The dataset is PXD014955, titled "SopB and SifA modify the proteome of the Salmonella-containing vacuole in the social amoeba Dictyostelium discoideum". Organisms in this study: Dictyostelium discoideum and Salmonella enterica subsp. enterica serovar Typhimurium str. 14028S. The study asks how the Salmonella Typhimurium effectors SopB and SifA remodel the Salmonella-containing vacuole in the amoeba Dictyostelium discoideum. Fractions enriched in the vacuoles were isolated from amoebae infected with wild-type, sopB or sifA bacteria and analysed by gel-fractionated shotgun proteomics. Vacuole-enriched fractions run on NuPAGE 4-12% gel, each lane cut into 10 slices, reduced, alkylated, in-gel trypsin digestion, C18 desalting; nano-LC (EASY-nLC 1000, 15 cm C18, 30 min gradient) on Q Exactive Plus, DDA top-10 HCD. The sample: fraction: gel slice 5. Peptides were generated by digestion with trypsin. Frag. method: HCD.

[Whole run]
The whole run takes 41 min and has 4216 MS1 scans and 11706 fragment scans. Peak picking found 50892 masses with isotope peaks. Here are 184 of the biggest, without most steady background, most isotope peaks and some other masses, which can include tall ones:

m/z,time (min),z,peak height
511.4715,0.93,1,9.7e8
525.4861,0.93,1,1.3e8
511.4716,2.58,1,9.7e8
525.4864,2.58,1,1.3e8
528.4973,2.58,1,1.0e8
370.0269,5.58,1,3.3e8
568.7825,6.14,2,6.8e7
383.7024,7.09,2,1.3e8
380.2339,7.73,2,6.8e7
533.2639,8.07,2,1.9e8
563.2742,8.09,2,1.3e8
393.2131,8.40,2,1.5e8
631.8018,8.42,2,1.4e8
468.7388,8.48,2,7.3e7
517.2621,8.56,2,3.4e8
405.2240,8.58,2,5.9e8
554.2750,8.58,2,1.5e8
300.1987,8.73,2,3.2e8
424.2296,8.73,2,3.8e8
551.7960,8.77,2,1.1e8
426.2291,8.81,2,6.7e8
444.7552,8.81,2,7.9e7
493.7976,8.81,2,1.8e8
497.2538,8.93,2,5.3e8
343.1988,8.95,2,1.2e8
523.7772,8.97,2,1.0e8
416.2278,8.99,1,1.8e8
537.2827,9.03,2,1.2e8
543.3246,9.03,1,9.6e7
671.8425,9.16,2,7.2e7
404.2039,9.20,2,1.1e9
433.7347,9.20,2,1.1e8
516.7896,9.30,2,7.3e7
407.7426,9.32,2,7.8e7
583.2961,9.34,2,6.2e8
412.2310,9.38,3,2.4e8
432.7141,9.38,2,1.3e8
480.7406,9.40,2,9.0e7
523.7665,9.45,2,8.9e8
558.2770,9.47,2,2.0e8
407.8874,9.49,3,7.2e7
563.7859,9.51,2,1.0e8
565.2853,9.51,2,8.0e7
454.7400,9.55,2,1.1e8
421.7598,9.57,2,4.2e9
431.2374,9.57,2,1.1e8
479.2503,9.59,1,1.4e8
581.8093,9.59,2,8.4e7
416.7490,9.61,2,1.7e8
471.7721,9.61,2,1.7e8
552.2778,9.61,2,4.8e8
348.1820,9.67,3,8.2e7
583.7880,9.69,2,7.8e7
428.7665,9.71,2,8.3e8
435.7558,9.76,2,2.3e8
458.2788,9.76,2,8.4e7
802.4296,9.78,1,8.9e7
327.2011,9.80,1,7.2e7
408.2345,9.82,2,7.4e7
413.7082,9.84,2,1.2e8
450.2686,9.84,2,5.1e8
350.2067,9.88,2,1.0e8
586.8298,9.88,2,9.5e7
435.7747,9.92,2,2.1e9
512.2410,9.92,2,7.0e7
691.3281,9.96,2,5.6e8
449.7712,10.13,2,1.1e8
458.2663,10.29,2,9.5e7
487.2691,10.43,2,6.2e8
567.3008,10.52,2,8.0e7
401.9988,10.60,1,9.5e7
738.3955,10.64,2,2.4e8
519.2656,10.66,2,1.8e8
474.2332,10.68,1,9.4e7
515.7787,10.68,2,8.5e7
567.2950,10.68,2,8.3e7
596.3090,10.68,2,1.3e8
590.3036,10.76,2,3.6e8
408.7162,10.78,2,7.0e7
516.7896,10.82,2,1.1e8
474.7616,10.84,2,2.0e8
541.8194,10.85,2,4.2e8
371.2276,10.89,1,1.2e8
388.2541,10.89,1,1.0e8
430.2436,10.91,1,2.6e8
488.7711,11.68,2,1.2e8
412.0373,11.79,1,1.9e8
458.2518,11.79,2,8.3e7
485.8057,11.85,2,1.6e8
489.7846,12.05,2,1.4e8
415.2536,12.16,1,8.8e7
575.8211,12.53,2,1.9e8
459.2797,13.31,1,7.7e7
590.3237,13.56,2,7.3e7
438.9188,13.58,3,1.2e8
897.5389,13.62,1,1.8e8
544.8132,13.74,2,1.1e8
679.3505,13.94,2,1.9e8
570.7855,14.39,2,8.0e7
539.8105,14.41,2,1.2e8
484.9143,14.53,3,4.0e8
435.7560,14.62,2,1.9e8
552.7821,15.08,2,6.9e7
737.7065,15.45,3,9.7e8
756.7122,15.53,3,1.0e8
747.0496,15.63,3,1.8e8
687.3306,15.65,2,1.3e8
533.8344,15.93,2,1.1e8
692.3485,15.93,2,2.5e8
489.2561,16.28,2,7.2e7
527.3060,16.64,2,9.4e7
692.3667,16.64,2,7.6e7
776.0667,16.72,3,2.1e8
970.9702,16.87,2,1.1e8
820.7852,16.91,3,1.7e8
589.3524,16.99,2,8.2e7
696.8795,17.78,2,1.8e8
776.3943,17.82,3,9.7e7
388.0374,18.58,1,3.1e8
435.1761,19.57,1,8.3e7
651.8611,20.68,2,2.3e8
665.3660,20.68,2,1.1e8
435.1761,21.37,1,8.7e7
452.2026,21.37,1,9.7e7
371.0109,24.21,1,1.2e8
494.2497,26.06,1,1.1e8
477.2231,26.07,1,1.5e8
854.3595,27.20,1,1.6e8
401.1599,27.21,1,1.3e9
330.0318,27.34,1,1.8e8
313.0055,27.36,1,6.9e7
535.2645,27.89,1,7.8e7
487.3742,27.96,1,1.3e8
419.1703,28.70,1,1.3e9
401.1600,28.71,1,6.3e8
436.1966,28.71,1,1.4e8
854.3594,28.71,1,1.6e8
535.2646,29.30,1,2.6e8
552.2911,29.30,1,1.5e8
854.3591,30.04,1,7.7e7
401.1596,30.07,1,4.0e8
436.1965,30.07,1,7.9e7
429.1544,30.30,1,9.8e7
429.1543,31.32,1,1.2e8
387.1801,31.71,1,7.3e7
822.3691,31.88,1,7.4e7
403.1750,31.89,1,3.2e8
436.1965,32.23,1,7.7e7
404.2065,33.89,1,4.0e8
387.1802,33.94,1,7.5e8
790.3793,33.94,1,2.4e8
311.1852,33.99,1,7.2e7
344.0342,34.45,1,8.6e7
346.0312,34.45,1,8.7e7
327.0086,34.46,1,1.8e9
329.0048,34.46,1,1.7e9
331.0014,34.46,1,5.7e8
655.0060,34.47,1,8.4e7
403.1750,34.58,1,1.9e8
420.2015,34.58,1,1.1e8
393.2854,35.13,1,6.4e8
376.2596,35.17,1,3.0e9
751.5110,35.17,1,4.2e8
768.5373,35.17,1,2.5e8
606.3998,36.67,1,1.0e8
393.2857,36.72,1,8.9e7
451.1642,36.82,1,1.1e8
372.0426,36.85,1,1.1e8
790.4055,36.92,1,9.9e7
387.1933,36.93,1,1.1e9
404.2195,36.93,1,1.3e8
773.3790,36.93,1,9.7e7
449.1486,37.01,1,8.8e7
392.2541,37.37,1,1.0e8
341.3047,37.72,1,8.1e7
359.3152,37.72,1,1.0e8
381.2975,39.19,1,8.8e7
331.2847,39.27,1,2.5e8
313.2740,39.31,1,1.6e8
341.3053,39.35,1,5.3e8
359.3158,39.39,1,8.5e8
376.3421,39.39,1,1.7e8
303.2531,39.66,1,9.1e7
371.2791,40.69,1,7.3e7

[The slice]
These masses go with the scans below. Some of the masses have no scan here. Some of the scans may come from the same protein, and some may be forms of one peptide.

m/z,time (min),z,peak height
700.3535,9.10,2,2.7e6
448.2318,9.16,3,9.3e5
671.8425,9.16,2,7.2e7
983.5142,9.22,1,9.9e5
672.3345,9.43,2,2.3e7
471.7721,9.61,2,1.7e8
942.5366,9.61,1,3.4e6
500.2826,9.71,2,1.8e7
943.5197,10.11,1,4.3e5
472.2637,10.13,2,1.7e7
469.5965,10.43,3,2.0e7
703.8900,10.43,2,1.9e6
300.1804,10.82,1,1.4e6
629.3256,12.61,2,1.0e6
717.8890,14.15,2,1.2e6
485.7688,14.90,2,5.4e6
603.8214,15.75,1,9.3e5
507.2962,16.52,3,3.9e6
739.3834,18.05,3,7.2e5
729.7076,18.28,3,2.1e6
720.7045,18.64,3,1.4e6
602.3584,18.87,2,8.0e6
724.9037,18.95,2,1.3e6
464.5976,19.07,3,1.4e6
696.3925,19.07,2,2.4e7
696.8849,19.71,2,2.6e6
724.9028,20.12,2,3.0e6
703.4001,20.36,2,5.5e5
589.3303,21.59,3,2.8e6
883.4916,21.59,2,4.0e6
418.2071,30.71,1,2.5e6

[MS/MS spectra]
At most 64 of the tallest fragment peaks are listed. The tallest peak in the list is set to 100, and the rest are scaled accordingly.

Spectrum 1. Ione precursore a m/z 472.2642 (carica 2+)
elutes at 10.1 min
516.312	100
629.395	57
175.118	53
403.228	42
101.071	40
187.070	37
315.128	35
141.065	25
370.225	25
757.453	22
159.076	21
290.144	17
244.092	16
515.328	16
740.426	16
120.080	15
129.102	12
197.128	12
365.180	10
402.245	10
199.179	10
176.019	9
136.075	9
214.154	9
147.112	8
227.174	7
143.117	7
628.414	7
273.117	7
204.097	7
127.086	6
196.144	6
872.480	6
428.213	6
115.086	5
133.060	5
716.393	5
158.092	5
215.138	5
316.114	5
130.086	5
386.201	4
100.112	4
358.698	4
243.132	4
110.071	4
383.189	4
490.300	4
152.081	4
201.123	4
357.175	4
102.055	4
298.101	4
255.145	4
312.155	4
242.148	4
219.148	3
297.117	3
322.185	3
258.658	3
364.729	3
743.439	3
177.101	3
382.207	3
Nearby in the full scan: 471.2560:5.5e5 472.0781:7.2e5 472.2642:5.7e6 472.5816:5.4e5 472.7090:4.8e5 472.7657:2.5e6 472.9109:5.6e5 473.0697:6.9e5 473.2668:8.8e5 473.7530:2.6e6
Best candidate: ADQILLN(+0.98)R
Estimated confidence: 0.99
Annotated peaks: 175.118 y1 | 290.144 y2 | 403.228 y3 | 516.312 y4 | 258.658 y4++ | 629.395 y5 | 757.453 y6 | 872.480 y7 | 187.070 b2 | 315.128 b3 | 428.213 b4 | 158.092 y1-NH3 | 273.117 y2-NH3 | 386.201 y3-NH3 | 740.426 y6-NH3 | 297.117 b3-H2O | 298.101 b3-NH3 | 159.076 a2 | 199.179 int. IL-CO | 214.154 int. QI-CO | 227.174 int. IL | 242.148 int. QI | 244.092 int. DQ | 357.175 int. DQI | 101.071 Q immonium

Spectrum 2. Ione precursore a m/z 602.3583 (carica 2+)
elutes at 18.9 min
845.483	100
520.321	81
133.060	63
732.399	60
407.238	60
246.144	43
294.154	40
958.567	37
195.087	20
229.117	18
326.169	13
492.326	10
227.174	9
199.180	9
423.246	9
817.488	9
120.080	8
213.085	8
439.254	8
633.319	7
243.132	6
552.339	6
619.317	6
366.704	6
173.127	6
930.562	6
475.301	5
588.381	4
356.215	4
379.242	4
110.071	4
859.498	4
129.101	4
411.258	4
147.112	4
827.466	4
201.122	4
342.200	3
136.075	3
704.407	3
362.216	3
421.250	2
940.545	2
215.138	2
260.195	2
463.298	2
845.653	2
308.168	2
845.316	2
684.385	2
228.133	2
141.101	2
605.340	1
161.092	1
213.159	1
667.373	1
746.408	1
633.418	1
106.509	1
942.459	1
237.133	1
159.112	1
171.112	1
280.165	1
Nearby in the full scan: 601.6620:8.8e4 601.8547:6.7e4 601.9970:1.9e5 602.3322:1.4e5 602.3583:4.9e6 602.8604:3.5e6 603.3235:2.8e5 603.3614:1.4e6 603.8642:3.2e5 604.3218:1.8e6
Best candidate: GHVIIPDLLLN
Estimated confidence: 0.99
Annotated peaks: 133.060 y1 | 246.144 y2 | 684.385 y6 | 195.087 b2 | 294.154 b3 | 407.238 b4 | 520.321 b5 | 732.399 b7 | 366.704 b7++ | 845.483 b8 | 423.246 b8++ | 958.567 b9 | 228.133 y2-H2O | 229.117 y2-NH3 | 342.200 y3-NH3 | 827.466 b8-H2O | 379.242 a4 | 492.326 a5 | 704.407 a7 | 817.488 a8 | 199.180 int. II-CO | 213.085 int. PD | 213.159 int. VI | 227.174 int. II | 237.133 int. HV | 326.169 int. IPD | 439.254 int. IIPD | 463.298 int. HVII | 552.339 int. PDLLL | 110.071 H immonium

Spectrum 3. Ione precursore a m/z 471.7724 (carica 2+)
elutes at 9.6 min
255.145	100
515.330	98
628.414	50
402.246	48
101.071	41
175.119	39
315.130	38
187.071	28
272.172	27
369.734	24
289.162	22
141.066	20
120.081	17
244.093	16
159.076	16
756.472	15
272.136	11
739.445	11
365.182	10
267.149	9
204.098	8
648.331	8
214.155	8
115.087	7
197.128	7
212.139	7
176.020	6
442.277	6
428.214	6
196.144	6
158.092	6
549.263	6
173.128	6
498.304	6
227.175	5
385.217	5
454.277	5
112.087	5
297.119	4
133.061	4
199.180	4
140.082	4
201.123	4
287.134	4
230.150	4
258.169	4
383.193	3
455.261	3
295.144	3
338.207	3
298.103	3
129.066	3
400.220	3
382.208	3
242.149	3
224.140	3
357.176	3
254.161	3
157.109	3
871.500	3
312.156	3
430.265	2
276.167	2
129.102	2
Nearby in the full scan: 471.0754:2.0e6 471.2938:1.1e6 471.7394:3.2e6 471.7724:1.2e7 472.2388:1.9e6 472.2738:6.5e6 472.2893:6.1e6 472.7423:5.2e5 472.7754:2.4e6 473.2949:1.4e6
Compared with scan 1, this peptide measures about 0.98 Da lighter. The peaks in common include that scan's b2, b3, b4 and y1. Moved by the same mass, divided by the ion's charge: that scan's y2 to 289.162, y3 to 402.246, y4 to 515.330, y4++ to 258.169, y5 to 628.414.
Best candidate: ADQILLNR
Estimated confidence: 0.99
Annotated peaks: 175.119 y1 | 289.162 y2 | 402.246 y3 | 515.330 y4 | 258.169 y4++ | 628.414 y5 | 756.472 y6 | 871.500 y7 | 187.071 b2 | 315.130 b3 | 428.214 b4 | 157.109 y1-H2O | 158.092 y1-NH3 | 272.136 y2-NH3 | 385.217 y3-NH3 | 498.304 y4-NH3 | 739.445 y6-NH3 | 297.119 b3-H2O | 298.103 b3-NH3 | 159.076 a2 | 287.134 a3 | 400.220 a4 | 199.180 int. IL-CO | 214.155 int. QI-CO | 227.175 int. IL | 242.149 int. QI | 244.093 int. DQ | 357.176 int. DQI | 101.071 Q immonium | 112.087 R-NH3 immonium

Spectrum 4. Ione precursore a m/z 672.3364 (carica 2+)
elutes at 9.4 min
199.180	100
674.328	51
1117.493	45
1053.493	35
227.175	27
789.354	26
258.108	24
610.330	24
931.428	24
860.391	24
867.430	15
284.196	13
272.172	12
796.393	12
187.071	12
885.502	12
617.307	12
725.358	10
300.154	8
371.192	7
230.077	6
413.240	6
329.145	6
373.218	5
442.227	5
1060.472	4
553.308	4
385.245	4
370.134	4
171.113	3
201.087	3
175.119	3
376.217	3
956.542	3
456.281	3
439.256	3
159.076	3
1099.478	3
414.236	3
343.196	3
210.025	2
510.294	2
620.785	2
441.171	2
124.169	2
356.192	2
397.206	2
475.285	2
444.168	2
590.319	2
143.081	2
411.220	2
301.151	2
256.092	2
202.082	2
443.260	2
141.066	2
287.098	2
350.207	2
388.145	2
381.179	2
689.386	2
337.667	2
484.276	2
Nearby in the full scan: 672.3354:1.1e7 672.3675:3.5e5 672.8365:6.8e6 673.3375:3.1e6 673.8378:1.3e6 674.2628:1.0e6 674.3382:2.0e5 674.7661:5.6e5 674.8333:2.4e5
Best candidate: LIGEAAN(+0.98)GPM(+15.99)TPR
Estimated confidence: 0.99
Annotated peaks: 175.119 y1 | 272.172 y2 | 373.218 y3 | 617.307 y5 | 674.328 y6 | 337.667 y6++ | 789.354 y7 | 860.391 y8 | 931.428 y9 | 1060.472 y10 | 1117.493 y11 | 227.175 b2 | 284.196 b3 | 413.240 b4 | 484.276 b5 | 356.192 y3-NH3 | 553.308 y5-CH4SO | 610.330 y6-CH4SO | 725.358 y7-CH4SO | 796.393 y8-CH4SO | 867.430 y9-CH4SO | 1053.493 y11-CH4SO | 1099.478 y11-H2O | 199.180 a2 | 385.245 a4 | 456.281 a5 | 143.081 int. AA | 159.076 int. GE-CO | 171.113 int. IG | 187.071 int. GE | 201.087 int. EA | 258.108 int. GEA | 300.154 int. IGE | 329.145 int. GEAA | 371.192 int. IGEA

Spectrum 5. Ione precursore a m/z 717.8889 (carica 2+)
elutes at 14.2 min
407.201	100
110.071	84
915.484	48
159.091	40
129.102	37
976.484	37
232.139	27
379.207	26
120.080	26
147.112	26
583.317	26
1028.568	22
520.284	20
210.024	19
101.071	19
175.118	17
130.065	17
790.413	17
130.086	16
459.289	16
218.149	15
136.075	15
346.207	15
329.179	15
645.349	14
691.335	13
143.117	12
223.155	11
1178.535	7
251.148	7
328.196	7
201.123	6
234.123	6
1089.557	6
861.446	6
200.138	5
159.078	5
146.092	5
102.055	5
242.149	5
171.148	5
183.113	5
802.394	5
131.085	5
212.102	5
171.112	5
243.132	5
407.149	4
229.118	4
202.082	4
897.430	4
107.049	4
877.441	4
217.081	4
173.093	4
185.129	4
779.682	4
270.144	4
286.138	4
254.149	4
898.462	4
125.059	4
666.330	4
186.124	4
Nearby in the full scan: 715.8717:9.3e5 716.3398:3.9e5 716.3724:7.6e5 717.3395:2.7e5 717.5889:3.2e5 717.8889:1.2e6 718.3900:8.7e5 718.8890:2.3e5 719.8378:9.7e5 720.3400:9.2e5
Best candidate: (+27.99)-QIHIGNVADIQAK
Estimated confidence: 0.90
Annotated peaks: 147.112 y1 | 218.149 y2 | 346.207 y3 | 459.289 y4 | 645.349 y6 | 915.484 y9 | 1028.568 y10 | 583.317 y11++ | 270.144 b2 | 407.201 b3 | 520.284 b4 | 790.413 b7 | 861.446 b8 | 976.484 b9 | 1089.557 b10 | 129.102 y1-H2O | 130.086 y1-NH3 | 200.138 y2-H2O | 201.123 y2-NH3 | 328.196 y3-H2O | 329.179 y3-NH3 | 898.462 y9-NH3 | 242.149 a2 | 379.207 a3 | 143.117 int. IG-CO | 171.112 int. IG | 223.155 int. IH-CO | 229.118 int. DI | 251.148 int. IH | 286.138 int. VAD | 101.071 Q immonium | 110.071 H immonium

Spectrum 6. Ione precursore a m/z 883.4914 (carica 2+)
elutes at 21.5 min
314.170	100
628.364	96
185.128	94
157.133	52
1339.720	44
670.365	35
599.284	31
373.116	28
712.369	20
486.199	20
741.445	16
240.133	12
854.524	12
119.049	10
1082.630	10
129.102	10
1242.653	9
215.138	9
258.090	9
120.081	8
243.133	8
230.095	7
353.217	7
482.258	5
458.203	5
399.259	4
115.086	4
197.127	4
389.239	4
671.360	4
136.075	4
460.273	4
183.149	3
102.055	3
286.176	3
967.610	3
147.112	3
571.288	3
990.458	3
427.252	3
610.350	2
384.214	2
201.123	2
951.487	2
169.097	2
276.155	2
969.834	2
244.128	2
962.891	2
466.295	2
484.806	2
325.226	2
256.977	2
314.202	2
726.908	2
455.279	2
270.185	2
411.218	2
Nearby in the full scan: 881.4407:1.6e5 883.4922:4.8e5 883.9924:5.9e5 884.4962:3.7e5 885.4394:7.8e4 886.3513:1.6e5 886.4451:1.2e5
Best candidate: ALEIPC(+57.02)DILIPAALEK
Estimated confidence: 0.99
Annotated peaks: 147.112 y1 | 276.155 y2 | 389.239 y3 | 460.273 y4 | 628.364 y6 | 741.445 y7 | 854.524 y8 | 967.610 y9 | 1082.630 y10 | 1242.653 y11 | 1339.720 y12 | 670.365 y12++ | 726.908 y13++ | 185.128 b2 | 314.170 b3 | 427.252 b4 | 129.102 y1-H2O | 610.350 y6-H2O | 157.133 a2 | 286.176 a3 | 399.259 a4 | 169.097 int. PA | 215.138 int. LE-CO | 230.095 int. PC(+57.02)-CO | 240.133 int. PAA | 243.133 int. LE | 258.090 int. PC(+57.02) | 353.217 int. IPAA | 373.116 int. PC(+57.02)D | 482.258 int. PAALE | 486.199 int. IPC(+57.02)D | 599.284 int. PC(+57.02)DIL | 712.369 int. PC(+57.02)DILI | 102.055 E immonium

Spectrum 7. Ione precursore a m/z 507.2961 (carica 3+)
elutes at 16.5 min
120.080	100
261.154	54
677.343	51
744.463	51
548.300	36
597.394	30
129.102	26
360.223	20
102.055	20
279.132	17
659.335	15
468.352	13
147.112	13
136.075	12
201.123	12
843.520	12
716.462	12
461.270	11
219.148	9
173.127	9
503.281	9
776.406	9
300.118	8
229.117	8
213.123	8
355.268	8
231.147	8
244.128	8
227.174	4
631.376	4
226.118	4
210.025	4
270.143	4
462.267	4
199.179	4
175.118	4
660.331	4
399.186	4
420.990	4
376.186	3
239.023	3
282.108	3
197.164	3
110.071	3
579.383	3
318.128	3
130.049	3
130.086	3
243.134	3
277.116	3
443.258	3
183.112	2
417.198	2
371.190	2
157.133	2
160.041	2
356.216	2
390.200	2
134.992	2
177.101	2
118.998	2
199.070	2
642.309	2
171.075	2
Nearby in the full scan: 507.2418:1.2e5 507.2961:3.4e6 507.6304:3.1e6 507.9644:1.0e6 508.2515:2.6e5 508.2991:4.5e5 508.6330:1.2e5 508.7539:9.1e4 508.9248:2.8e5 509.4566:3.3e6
Best candidate: KLLLEFVESTVNK
Estimated confidence: 0.99
Annotated peaks: 147.112 y1 | 261.154 y2 | 360.223 y3 | 461.270 y4 | 548.300 y5 | 677.343 y6 | 776.406 y7 | 355.268 b3 | 468.352 b4 | 597.394 b5 | 744.463 b6 | 129.102 y1-H2O | 130.086 y1-NH3 | 244.128 y2-NH3 | 443.258 y4-H2O | 659.335 y6-H2O | 579.383 b5-H2O | 716.462 a6 | 173.127 int. TV-CO | 183.112 int. TV-H2O | 199.179 int. LL-CO | 201.123 int. TV | 227.174 int. LL | 229.117 int. VE | 243.134 int. LE | 277.116 int. EF | 300.118 int. EST-H2O | 318.128 int. EST | 356.216 int. LLE | 376.186 int. EFV | 390.200 int. LEF | 417.198 int. VEST | 503.281 int. LLEF | 102.055 E immonium | 120.080 F immonium

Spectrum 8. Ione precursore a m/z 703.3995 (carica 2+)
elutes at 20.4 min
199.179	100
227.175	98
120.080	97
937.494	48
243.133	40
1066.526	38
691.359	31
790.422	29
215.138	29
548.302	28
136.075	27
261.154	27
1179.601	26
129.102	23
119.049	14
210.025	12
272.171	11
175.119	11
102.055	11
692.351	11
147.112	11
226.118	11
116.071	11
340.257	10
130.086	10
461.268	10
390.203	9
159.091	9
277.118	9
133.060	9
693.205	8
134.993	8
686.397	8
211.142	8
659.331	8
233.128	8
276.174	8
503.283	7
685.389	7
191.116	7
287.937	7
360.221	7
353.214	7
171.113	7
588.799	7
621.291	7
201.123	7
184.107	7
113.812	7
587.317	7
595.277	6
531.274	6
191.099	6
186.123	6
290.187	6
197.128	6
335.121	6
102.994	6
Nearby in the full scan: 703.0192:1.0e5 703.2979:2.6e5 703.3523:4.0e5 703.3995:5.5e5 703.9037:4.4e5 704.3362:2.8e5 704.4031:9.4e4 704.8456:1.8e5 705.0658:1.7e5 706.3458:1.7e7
Compared with scan 7, the neutral mass is about 114.08 Da lighter. Shared peaks include that scan's y1, y2, y3, y4 and y5.
Best candidate: LLLEFVE(+14.02)STVNK
Estimated confidence: 0.90
Annotated peaks: 147.112 y1 | 261.154 y2 | 360.221 y3 | 461.268 y4 | 548.302 y5 | 691.359 y6 | 790.422 y7 | 937.494 y8 | 1066.526 y9 | 227.175 b2 | 340.257 b3 | 129.102 y1-H2O | 130.086 y1-NH3 | 531.274 y5-NH3 | 199.179 a2 | 201.123 int. TV | 215.138 int. LE-CO | 243.133 int. LE | 277.118 int. EF | 390.203 int. LEF | 503.283 int. LLEF | 102.055 E immonium | 120.080 F immonium

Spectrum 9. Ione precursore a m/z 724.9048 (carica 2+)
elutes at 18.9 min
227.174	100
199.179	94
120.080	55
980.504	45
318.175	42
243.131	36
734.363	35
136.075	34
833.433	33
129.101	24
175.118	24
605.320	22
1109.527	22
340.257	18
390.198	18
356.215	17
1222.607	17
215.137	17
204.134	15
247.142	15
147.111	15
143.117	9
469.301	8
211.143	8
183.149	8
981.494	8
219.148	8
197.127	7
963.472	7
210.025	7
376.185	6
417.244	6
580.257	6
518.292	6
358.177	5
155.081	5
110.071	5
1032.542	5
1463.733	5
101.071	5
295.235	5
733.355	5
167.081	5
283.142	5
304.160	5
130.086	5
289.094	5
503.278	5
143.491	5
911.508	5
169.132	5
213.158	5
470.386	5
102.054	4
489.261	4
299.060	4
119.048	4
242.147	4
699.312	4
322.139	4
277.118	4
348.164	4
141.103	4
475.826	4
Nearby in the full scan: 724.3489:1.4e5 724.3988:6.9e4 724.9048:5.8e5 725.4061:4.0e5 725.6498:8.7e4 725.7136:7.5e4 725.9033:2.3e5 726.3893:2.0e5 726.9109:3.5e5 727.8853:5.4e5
Best candidate: unassigned

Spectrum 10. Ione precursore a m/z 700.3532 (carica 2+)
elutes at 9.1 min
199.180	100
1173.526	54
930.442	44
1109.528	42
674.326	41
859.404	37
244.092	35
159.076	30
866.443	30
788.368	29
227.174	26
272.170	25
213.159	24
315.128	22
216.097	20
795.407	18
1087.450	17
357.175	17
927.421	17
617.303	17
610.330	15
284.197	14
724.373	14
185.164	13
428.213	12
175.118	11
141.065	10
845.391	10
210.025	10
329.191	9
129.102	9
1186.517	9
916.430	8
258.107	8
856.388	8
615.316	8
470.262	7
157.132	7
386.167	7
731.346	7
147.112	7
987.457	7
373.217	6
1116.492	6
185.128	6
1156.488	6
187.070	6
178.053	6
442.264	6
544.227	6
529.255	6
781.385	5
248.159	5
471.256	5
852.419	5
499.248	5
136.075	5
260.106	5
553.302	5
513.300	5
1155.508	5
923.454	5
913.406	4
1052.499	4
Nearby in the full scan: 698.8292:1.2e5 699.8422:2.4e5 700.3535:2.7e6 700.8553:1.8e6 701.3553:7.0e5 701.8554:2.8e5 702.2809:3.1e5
Relative to scan 4, this peptide measures about 56.03 Da heavier. Shared peaks include scan 4's b2, b3, y1, y2, y3, y5 and y6. Moved by the same mass: scan 4's y11 to 1173.526.
Best candidate: LIGE(+57.02)AANGPM(+15.99)TPR
Estimated confidence: 0.90
Annotated peaks: 175.118 y1 | 272.170 y2 | 373.217 y3 | 617.303 y5 | 674.326 y6 | 788.368 y7 | 859.404 y8 | 930.442 y9 | 1173.526 y11 | 227.174 b2 | 284.197 b3 | 470.262 b4 | 553.302 y5-CH4SO | 610.330 y6-CH4SO | 724.373 y7-CH4SO | 795.407 y8-CH4SO | 866.443 y9-CH4SO | 1109.528 y11-CH4SO | 1155.508 y11-H2O | 199.180 a2 | 442.264 a4 | 216.097 int. GE(+57.02)-CO | 244.092 int. GE(+57.02) | 258.107 int. E(+57.02)A | 315.128 int. GE(+57.02)A | 357.175 int. IGE(+57.02) | 386.167 int. GE(+57.02)AA | 428.213 int. IGE(+57.02)A

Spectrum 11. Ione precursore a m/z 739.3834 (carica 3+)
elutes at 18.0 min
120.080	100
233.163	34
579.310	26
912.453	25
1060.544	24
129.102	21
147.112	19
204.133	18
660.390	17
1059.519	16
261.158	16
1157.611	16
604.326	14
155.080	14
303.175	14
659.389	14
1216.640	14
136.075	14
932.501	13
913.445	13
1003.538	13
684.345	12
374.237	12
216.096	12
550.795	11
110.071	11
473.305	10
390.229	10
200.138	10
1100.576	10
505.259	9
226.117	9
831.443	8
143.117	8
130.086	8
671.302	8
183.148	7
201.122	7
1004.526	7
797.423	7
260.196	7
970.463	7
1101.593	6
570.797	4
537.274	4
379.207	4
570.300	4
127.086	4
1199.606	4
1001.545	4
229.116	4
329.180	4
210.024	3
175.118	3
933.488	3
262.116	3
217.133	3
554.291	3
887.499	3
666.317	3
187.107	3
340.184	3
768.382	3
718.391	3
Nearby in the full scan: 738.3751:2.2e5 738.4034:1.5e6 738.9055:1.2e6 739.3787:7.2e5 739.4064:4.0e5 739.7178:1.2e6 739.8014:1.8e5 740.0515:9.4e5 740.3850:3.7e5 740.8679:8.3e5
Best candidate: LQHGTFIDFPGATNIVD(+57.02)SVK
Estimated confidence: 0.40
Other possibilities: LQHGTFIDFPGATNIVDSVK(+57.02) (0.05)
Annotated peaks for the first candidate: 147.112 y1 | 505.259 y4 | 604.326 y5 | 932.501 y8 | 1003.538 y9 | 1157.611 y11 | 579.310 y11++ | 379.207 b3 | 537.274 b5 | 684.345 b6 | 797.423 b7 | 912.453 b8 | 1059.519 b9 | 129.102 y1-H2O | 130.086 y1-NH3 | 570.300 y11-H2O++ | 570.797 y11-NH3++ | 127.086 int. PG-CO | 155.080 int. PG | 187.107 int. SV | 201.122 int. ID-CO | 216.096 int. TN | 226.117 int. PGA | 229.116 int. ID | 233.163 int. FI-CO | 261.158 int. FI | 329.180 int. TNI | 554.291 int. PGATNI | 110.071 H immonium | 120.080 F immonium

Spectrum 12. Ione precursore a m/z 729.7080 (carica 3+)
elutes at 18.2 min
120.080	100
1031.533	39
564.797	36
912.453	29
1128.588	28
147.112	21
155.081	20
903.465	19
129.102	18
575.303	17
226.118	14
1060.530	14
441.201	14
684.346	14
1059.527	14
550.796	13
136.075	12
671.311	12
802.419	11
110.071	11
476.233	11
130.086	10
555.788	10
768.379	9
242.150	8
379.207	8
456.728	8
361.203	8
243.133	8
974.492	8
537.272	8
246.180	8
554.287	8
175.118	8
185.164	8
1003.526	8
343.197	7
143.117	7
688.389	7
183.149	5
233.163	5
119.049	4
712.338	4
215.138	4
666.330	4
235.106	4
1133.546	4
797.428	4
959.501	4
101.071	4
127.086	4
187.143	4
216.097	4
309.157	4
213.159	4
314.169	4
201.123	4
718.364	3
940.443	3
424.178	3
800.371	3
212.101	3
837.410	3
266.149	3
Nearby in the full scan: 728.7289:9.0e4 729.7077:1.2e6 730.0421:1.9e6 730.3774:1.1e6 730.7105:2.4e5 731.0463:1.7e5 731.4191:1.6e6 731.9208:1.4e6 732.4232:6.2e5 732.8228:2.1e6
Best candidate: LQHGTFIDFPGATNIVDS(+27.99)VK
Estimated confidence: 0.90
Annotated peaks: 147.112 y1 | 246.180 y2 | 361.203 y3 | 476.233 y4 | 575.303 y5 | 688.389 y6 | 802.419 y7 | 903.465 y8 | 1031.533 y10 | 1128.588 y11 | 564.797 y11++ | 242.150 b2 | 379.207 b3 | 537.272 b5 | 684.346 b6 | 797.428 b7 | 912.453 b8 | 456.728 b8++ | 1059.527 b9 | 129.102 y1-H2O | 130.086 y1-NH3 | 343.197 y3-H2O | 555.788 y11-H2O++ | 666.330 b6-H2O | 127.086 int. PG-CO | 155.081 int. PG | 185.164 int. IV-CO | 213.159 int. IV | 216.097 int. TN | 226.118 int. PGA | 554.287 int. PGATNI | 101.071 Q immonium | 110.071 H immonium | 120.080 F immonium | 1060.530 b9 13C

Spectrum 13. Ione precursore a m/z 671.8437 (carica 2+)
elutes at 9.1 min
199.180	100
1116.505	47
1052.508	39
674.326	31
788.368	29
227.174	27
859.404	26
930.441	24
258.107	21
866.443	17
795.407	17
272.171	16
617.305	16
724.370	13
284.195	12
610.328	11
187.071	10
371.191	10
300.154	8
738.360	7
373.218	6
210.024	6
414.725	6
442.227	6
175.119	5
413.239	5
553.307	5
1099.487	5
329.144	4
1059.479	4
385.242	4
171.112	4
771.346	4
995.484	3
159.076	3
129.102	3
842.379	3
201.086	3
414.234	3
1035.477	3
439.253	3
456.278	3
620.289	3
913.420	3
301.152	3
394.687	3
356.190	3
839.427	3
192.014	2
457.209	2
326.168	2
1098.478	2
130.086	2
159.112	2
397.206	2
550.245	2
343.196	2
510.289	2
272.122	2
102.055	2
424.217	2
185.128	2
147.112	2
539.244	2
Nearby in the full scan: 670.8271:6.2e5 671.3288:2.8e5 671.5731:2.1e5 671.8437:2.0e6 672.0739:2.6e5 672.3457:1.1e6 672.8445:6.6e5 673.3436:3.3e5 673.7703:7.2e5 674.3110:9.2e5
Relative to scan 10, this peptide measures about 57.02 Da lighter. The peaks in common include scan 10's y1, y2, y3, y5, y6, y7, y8 and y9. Moved by the same mass: scan 10's b4 to 413.239, y11 to 1116.505.
Best candidate: LIGEAANGPM(+15.99)TPR
Estimated confidence: 0.99
Annotated peaks: 175.119 y1 | 272.171 y2 | 373.218 y3 | 617.305 y5 | 674.326 y6 | 788.368 y7 | 394.687 y7++ | 859.404 y8 | 930.441 y9 | 1059.479 y10 | 1116.505 y11 | 227.174 b2 | 284.195 b3 | 413.239 b4 | 356.190 y3-NH3 | 553.307 y5-CH4SO | 610.328 y6-CH4SO | 724.370 y7-CH4SO | 771.346 y7-NH3 | 795.407 y8-CH4SO | 842.379 y8-NH3 | 866.443 y9-CH4SO | 913.420 y9-NH3 | 457.209 y9-NH3++ | 995.484 y10-CH4SO | 1052.508 y11-CH4SO | 1099.487 y11-NH3 | 550.245 y11-NH3++ | 199.180 a2 | 385.242 a4 | 159.076 int. GE-CO | 171.112 int. IG | 187.071 int. GE | 201.086 int. EA | 258.107 int. GEA | 272.122 int. EAA | 300.154 int. IGE | 329.144 int. GEAA | 371.191 int. IGEA | 102.055 E immonium

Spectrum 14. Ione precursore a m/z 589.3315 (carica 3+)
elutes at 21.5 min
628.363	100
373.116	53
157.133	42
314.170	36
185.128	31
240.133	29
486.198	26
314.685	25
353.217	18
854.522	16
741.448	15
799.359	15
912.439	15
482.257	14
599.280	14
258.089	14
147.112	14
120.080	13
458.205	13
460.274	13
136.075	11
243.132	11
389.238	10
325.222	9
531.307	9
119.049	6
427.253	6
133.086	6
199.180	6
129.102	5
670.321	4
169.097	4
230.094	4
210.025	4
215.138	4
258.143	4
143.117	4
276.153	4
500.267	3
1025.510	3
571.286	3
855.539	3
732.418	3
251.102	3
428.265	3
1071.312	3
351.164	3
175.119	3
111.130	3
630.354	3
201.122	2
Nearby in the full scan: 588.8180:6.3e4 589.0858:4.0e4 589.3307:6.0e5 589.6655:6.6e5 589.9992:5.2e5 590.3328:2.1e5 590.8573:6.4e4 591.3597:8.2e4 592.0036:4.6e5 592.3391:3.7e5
The same neutral mass as scan 6, at another charge and at about the same time. Recurring here: that scan's b4, y1, y2, y3, y4, y6, y7 and y8.
Best candidate: ALEIPC(+57.02)DILIPAALEK
Estimated confidence: 0.99
Annotated peaks: 147.112 y1 | 276.153 y2 | 389.238 y3 | 460.274 y4 | 531.307 y5 | 628.363 y6 | 314.685 y6++ | 741.448 y7 | 854.522 y8 | 185.128 b2 | 314.170 b3 | 427.253 b4 | 799.359 b7 | 912.439 b8 | 129.102 y1-H2O | 258.143 y2-H2O | 157.133 a2 | 169.097 int. PA | 215.138 int. LE-CO | 230.094 int. PC(+57.02)-CO | 240.133 int. PAA | 243.132 int. LE | 258.089 int. PC(+57.02) | 353.217 int. IPAA | 373.116 int. PC(+57.02)D | 482.257 int. PAALE | 486.198 int. IPC(+57.02)D | 599.280 int. PC(+57.02)DIL

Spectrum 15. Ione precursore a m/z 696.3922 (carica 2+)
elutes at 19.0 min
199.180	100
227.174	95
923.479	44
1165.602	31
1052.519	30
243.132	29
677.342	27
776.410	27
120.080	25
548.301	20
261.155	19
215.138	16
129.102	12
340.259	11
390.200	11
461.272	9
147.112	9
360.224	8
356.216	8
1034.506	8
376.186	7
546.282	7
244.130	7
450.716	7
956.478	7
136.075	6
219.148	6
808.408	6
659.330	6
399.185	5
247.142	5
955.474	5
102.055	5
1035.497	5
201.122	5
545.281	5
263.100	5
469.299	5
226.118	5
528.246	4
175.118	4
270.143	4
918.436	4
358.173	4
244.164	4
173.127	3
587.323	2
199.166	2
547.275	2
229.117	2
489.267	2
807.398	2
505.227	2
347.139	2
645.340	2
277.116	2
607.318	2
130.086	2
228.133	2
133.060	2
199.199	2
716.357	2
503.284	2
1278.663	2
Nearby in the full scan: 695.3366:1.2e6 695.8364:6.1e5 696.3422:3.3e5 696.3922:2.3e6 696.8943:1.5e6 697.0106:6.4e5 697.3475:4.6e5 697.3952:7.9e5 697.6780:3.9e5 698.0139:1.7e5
Against scan 8, this peptide measures about 14.01 Da lighter. Shared peaks include scan 8's b2, b3, y1, y2, y3, y4 and y5. Moved by the same mass: scan 8's y6 to 677.342, y7 to 776.410, y8 to 923.479, y9 to 1052.519.
Best candidate: LLLEFVESTVNK
Estimated confidence: 0.99
Annotated peaks: 147.112 y1 | 261.155 y2 | 360.224 y3 | 461.272 y4 | 548.301 y5 | 677.342 y6 | 776.410 y7 | 923.479 y8 | 1052.519 y9 | 1165.602 y10 | 227.174 b2 | 340.259 b3 | 469.299 b4 | 129.102 y1-H2O | 130.086 y1-NH3 | 244.130 y2-NH3 | 659.330 y6-H2O | 1034.506 y9-H2O | 1035.497 y9-NH3 | 199.180 a2 | 173.127 int. TV-CO | 201.122 int. TV | 215.138 int. LE-CO | 219.148 int. FV-CO | 229.117 int. VE | 243.132 int. LE | 247.142 int. FV | 277.116 int. EF | 356.216 int. LLE | 358.173 int. EFV-H2O | 376.186 int. EFV | 390.200 int. LEF | 489.267 int. LEFV | 503.284 int. LLEF | 505.227 int. EFVE | 102.055 E immonium | 120.080 F immonium

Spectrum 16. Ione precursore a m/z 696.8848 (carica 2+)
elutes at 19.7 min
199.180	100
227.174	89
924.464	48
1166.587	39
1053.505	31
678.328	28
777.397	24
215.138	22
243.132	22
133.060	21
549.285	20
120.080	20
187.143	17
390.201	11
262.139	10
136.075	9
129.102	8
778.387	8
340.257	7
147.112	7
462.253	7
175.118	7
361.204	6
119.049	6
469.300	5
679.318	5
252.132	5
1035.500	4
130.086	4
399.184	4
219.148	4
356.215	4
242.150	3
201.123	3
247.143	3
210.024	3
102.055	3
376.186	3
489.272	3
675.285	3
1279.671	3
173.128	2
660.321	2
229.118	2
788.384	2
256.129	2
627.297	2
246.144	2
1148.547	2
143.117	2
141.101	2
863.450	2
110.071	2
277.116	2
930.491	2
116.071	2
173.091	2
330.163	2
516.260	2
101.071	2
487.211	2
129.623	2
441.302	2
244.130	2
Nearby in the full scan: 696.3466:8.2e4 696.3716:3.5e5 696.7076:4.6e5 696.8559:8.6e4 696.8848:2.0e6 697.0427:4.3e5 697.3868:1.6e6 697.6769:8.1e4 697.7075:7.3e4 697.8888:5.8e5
Relative to scan 15, the neutral mass is about 0.99 Da heavier. Shared peaks include that scan's b2, b3, b4 and y1. Shifted by that mass: that scan's y2 to 262.139, y3 to 361.204, y4 to 462.253, y5 to 549.285, y6 to 678.328.
Best candidate: LLLEFVESTVN(+0.98)K
Estimated confidence: 0.99
Annotated peaks: 147.112 y1 | 262.139 y2 | 361.204 y3 | 462.253 y4 | 549.285 y5 | 678.328 y6 | 777.397 y7 | 924.464 y8 | 1053.505 y9 | 1166.587 y10 | 1279.671 y11 | 227.174 b2 | 340.257 b3 | 469.300 b4 | 129.102 y1-H2O | 130.086 y1-NH3 | 244.130 y2-H2O | 660.321 y6-H2O | 1035.500 y9-H2O | 199.180 a2 | 441.302 a4 | 173.128 int. TV-CO | 201.123 int. TV | 215.138 int. LE-CO | 219.148 int. FV-CO | 229.118 int. VE | 243.132 int. LE | 247.143 int. FV | 277.116 int. EF | 356.215 int. LLE | 376.186 int. EFV | 390.201 int. LEF | 489.272 int. LEFV | 102.055 E immonium | 120.080 F immonium

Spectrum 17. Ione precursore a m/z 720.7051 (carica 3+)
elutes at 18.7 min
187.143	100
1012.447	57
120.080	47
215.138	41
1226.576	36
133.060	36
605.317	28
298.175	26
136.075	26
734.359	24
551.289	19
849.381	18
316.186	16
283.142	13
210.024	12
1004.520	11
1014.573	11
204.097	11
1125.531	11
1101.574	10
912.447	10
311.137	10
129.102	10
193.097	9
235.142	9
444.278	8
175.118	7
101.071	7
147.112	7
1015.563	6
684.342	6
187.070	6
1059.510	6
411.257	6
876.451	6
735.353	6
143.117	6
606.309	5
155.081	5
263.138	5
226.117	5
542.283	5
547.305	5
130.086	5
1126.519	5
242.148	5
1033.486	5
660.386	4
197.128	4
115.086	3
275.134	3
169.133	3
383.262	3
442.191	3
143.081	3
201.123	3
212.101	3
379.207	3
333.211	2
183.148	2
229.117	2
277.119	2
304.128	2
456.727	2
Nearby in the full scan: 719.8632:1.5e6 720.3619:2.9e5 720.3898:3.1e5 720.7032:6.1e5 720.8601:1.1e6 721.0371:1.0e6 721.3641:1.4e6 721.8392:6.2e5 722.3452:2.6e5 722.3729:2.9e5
Compared with scan 12, the neutral mass is about 27.01 Da lighter. The peaks in common include that scan's b2, b3, b6, b8, b8++, b9 and y1. Shifted by that mass, divided by the ion's charge: scan 12's y8 to 876.451, y10 to 1004.520, y11 to 1101.574, y11++ to 551.289.
Best candidate: LQHGTFIDFPGATN(+0.98)IVDSVK
Estimated confidence: 0.98
Annotated peaks: 147.112 y1 | 333.211 y3 | 547.305 y5 | 660.386 y6 | 876.451 y8 | 1004.520 y10 | 1101.574 y11 | 551.289 y11++ | 242.148 b2 | 379.207 b3 | 684.342 b6 | 912.447 b8 | 456.727 b8++ | 1059.510 b9 | 129.102 y1-H2O | 130.086 y1-NH3 | 316.186 y3-NH3 | 542.283 y11-H2O++ | 226.117 int. PGA | 442.191 int. PGATN(+0.98) | 101.071 Q immonium | 120.080 F immonium

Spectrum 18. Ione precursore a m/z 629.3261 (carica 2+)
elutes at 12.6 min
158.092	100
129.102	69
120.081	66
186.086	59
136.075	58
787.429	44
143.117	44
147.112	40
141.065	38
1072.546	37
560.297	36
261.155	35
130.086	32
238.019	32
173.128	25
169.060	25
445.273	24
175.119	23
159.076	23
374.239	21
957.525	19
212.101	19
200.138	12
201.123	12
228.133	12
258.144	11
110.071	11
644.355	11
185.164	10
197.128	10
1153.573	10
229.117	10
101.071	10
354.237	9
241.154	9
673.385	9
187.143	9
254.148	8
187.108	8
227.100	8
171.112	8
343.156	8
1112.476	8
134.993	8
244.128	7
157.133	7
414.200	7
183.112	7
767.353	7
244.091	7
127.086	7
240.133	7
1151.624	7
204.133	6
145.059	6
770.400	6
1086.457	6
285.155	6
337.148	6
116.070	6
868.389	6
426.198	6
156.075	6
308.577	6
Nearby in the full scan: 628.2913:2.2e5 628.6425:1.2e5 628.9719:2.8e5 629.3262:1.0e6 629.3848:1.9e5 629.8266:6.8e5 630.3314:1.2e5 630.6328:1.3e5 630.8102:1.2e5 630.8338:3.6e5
Best candidate: NADGLNIDALNK
Estimated confidence: 0.99
Annotated peaks: 147.112 y1 | 261.155 y2 | 374.239 y3 | 445.273 y4 | 560.297 y5 | 673.385 y6 | 787.429 y7 | 957.525 y9 | 1072.546 y10 | 186.086 b2 | 129.102 y1-H2O | 130.086 y1-NH3 | 244.128 y2-NH3 | 770.400 y7-NH3 | 169.060 b2-NH3 | 158.092 a2 | 143.117 int. GL-CO | 171.112 int. GL | 200.138 int. LN-CO | 201.123 int. ID-CO | 228.133 int. LN | 229.117 int. ID | 244.091 int. ADG | 285.155 int. GLN

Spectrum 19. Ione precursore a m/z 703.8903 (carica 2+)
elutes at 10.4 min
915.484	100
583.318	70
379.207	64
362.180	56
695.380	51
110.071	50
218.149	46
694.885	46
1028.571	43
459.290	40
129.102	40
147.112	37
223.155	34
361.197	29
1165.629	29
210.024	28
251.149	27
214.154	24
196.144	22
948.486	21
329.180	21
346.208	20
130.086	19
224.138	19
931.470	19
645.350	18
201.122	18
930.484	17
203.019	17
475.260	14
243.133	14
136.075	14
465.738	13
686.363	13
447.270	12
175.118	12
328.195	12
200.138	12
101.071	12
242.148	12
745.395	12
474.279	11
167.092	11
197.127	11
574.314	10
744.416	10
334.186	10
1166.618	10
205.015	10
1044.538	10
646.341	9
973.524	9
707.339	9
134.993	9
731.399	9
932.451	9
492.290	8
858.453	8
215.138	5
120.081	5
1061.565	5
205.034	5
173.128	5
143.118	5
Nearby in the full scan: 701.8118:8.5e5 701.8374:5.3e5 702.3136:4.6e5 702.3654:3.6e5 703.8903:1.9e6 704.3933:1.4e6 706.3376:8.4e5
Against scan 5, the neutral mass is about 28.00 Da lighter. Shared peaks include that scan's y1, y2, y3, y4, y6, y9, y10 and y11++. Moved by the same mass: scan 5's b2 to 242.148, b3 to 379.207, b4 to 492.290, b9 to 948.486, b10 to 1061.565.
Best candidate: QIHIGNVADIQAK
Estimated confidence: 0.99
Annotated peaks: 147.112 y1 | 218.149 y2 | 346.208 y3 | 459.290 y4 | 574.314 y5 | 645.350 y6 | 744.416 y7 | 915.484 y9 | 1028.571 y10 | 1165.629 y11 | 583.318 y11++ | 242.148 b2 | 379.207 b3 | 492.290 b4 | 948.486 b9 | 1061.565 b10 | 129.102 y1-H2O | 130.086 y1-NH3 | 200.138 y2-H2O | 201.122 y2-NH3 | 328.195 y3-H2O | 329.180 y3-NH3 | 224.138 b2-H2O | 361.197 b3-H2O | 362.180 b3-NH3 | 474.279 b4-H2O | 475.260 b4-NH3 | 745.395 b7-NH3 | 930.484 b9-H2O | 931.470 b9-NH3 | 465.738 b9-H2O++ | 1044.538 b10-NH3 | 101.071 a1 | 214.154 a2 | 694.885 prec-H2O++ | 695.380 prec-NH3++ | 223.155 int. IH-CO | 251.149 int. IH | 110.071 H immonium

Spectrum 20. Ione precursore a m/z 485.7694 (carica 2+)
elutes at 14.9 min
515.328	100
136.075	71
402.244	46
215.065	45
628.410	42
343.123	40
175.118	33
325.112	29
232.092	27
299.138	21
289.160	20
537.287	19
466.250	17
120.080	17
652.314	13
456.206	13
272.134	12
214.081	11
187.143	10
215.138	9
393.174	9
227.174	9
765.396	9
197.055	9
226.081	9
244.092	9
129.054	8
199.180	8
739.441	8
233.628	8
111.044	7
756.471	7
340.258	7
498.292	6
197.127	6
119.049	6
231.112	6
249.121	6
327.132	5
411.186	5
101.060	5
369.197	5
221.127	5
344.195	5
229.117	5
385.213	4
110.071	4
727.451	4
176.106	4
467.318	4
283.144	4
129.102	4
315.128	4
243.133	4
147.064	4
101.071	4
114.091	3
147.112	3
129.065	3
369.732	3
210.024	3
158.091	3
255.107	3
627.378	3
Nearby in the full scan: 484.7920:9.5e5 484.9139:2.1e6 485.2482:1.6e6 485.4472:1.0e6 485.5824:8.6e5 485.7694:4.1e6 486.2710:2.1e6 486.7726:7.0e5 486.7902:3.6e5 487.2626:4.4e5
Against scan 3, the neutral mass is about 27.99 Da heavier. The peaks in common include that scan's y1, y2, y3, y4, y5 and y6. Shifted by that mass: scan 3's b2 to 215.065, b3 to 343.123, b4 to 456.206.
Best candidate: (+27.99)-ADQILLNR
Estimated confidence: 0.85
Annotated peaks: 175.118 y1 | 289.160 y2 | 402.244 y3 | 515.328 y4 | 628.410 y5 | 756.471 y6 | 215.065 b2 | 343.123 b3 | 456.206 b4 | 158.091 y1-NH3 | 272.134 y2-NH3 | 385.213 y3-NH3 | 739.441 y6-NH3 | 197.055 b2-H2O | 325.112 b3-H2O | 315.128 a3 | 199.180 int. IL-CO | 227.174 int. IL | 244.092 int. DQ | 340.258 int. ILL | 101.071 Q immonium

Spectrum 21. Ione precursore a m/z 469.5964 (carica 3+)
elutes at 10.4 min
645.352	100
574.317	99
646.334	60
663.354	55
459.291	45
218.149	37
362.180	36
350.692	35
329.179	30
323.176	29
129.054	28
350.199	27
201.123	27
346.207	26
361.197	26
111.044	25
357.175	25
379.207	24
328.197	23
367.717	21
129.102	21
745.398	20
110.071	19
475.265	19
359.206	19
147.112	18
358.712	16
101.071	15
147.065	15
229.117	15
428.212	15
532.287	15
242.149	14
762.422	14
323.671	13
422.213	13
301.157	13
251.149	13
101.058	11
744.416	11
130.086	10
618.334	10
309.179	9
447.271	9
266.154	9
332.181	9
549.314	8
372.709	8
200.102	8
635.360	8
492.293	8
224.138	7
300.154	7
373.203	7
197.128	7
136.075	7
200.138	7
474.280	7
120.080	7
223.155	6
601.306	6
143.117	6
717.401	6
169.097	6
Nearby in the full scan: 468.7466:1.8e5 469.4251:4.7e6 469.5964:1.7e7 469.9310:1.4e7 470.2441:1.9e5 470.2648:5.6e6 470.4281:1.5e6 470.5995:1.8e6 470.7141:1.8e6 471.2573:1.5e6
The same neutral mass as scan 19, at another charge and at about the same time. Recurring here: that scan's b4, y1, y2, y3, y4, y5, y6 and y7.
Best candidate: QIHIGNVADIQAK
Estimated confidence: 0.99
Annotated peaks: 147.112 y1 | 218.149 y2 | 346.207 y3 | 459.291 y4 | 574.317 y5 | 645.352 y6 | 744.416 y7 | 242.149 b2 | 379.207 b3 | 492.293 b4 | 549.314 b5 | 663.354 b6 | 332.181 b6++ | 762.422 b7 | 129.102 y1-H2O | 130.086 y1-NH3 | 200.138 y2-H2O | 201.123 y2-NH3 | 328.197 y3-H2O | 329.179 y3-NH3 | 224.138 b2-H2O | 361.197 b3-H2O | 362.180 b3-NH3 | 474.280 b4-H2O | 475.265 b4-NH3 | 532.287 b5-NH3 | 266.154 b5-H2O++ | 646.334 b6-NH3 | 323.671 b6-NH3++ | 745.398 b7-NH3 | 373.203 b7-NH3++ | 101.071 a1 | 635.360 a6 | 200.102 int. QA | 223.155 int. IH-CO | 229.117 int. DI | 251.149 int. IH | 300.154 int. ADI | 357.175 int. DIQ | 422.213 int. HIGN | 428.212 int. ADIQ | 110.071 H immonium

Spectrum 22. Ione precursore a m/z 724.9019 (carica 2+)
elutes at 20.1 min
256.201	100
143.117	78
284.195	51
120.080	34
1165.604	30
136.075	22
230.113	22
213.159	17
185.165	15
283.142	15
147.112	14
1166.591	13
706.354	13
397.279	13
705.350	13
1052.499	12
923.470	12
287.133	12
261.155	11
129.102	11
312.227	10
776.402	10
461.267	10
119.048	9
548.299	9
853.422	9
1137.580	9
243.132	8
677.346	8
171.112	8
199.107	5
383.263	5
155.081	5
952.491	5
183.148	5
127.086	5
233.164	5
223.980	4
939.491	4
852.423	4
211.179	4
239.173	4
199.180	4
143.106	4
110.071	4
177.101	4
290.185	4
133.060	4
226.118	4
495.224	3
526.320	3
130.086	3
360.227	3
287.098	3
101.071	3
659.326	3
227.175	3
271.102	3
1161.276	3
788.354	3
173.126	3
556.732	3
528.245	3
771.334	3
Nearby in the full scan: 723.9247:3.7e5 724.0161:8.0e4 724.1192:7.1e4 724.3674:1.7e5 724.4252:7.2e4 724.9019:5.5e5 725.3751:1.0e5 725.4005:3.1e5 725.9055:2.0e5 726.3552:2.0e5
Against scan 15, this peptide measures about 57.02 Da heavier. The peaks in common include that scan's y2, y3, y4, y5, y6, y7, y8 and y10. Moved by the same mass: that scan's b2 to 284.195, b3 to 397.279, b4 to 526.320.
Best candidate: (+57.02)-LLLEFVESTVNK
Estimated confidence: 0.85
Annotated peaks: 147.112 y1 | 261.155 y2 | 360.227 y3 | 461.267 y4 | 548.299 y5 | 677.346 y6 | 776.402 y7 | 923.470 y8 | 1165.604 y10 | 171.112 b1 | 284.195 b2 | 397.279 b3 | 526.320 b4 | 129.102 y1-H2O | 130.086 y1-NH3 | 659.326 y6-H2O | 143.117 a1 | 256.201 a2 | 199.180 int. LL-CO | 227.175 int. LL | 243.132 int. LE | 120.080 F immonium

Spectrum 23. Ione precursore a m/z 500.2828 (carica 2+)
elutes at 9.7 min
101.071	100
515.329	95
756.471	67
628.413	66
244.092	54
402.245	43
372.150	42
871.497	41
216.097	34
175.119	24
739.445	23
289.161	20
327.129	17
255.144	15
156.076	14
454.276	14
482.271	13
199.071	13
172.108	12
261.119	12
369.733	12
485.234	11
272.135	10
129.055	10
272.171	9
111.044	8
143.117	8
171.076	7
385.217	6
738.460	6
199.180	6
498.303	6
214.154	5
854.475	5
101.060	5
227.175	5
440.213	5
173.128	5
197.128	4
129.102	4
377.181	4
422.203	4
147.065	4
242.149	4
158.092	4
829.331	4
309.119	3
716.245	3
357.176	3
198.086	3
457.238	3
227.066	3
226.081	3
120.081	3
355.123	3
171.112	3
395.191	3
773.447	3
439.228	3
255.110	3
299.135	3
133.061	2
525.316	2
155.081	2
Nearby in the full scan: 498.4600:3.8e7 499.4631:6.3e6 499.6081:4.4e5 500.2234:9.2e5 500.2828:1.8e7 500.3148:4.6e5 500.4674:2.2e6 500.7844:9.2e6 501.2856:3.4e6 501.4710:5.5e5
Against scan 3, the neutral mass is about 57.02 Da heavier. Shared peaks include that scan's y1, y2, y3, y4, y5, y6 and y7. Moved by the same mass: scan 3's b2 to 244.092, b3 to 372.150, b4 to 485.234.
Best candidate: (+57.02)-ADQILLNR
Estimated confidence: 0.85
Annotated peaks: 175.119 y1 | 289.161 y2 | 402.245 y3 | 515.329 y4 | 628.413 y5 | 756.471 y6 | 871.497 y7 | 244.092 b2 | 372.150 b3 | 485.234 b4 | 158.092 y1-NH3 | 272.135 y2-NH3 | 385.217 y3-NH3 | 498.303 y4-NH3 | 739.445 y6-NH3 | 854.475 y7-NH3 | 226.081 b2-H2O | 355.123 b3-NH3 | 101.071 a1 | 216.097 a2 | 457.238 a4 | 199.180 int. IL-CO | 214.154 int. QI-CO | 227.175 int. IL | 242.149 int. QI | 357.176 int. DQI

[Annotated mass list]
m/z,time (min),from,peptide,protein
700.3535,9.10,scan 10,LIGE(+57.02)AANGPM(+15.99)TPR,gluD
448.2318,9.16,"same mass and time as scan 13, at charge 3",LIGEAANGPM(+15.99)TPR,gluD
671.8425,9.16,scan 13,LIGEAANGPM(+15.99)TPR,gluD
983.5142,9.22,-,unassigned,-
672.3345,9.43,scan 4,LIGEAAN(+0.98)GPM(+15.99)TPR,gluD
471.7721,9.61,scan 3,ADQILLNR,gluD
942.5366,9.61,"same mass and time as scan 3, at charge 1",ADQILLNR,gluD
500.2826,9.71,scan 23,(+57.02)-ADQILLNR,gluD
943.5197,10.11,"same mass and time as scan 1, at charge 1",ADQILLN(+0.98)R,gluD
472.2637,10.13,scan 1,ADQILLN(+0.98)R,gluD
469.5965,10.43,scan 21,QIHIGNVADIQAK,gluD
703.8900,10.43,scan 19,QIHIGNVADIQAK,gluD
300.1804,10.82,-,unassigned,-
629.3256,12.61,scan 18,NADGLNIDALNK,gluD
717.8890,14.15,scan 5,(+27.99)-QIHIGNVADIQAK,gluD
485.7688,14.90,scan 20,(+27.99)-ADQILLNR,gluD
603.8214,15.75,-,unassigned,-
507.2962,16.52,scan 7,KLLLEFVESTVNK,gluD
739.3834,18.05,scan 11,LQHGTFIDFPGATNIVD(+57.02)SVK (only a guess),"gluD, if the peptide is right"
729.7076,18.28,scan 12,LQHGTFIDFPGATNIVDS(+27.99)VK,gluD
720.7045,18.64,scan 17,LQHGTFIDFPGATN(+0.98)IVDSVK,gluD
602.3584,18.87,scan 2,GHVIIPDLLLN,gluD
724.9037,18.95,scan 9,unassigned,-
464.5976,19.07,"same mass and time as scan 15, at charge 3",LLLEFVESTVNK,gluD
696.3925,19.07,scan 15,LLLEFVESTVNK,gluD
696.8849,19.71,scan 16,LLLEFVESTVN(+0.98)K,gluD
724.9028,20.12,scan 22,(+57.02)-LLLEFVESTVNK,gluD
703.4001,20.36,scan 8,LLLEFVE(+14.02)STVNK,gluD
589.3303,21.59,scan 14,ALEIPC(+57.02)DILIPAALEK,gluD
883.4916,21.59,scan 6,ALEIPC(+57.02)DILIPAALEK,gluD
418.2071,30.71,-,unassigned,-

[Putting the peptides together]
- Scans 1, 2, 3, 4, 5, 6, 7, 8, 10, 12, 13, 14, 15, 16, 17, 18, 19, 20, 21, 22 and 23: 9 peptides of Glutamate dehydrogenase, mitochondrial (gluD, Q54KB7). These scans cover residues 293-304, 307-387 and 420-432 of its 502 residues. Scan 11 may belong here too.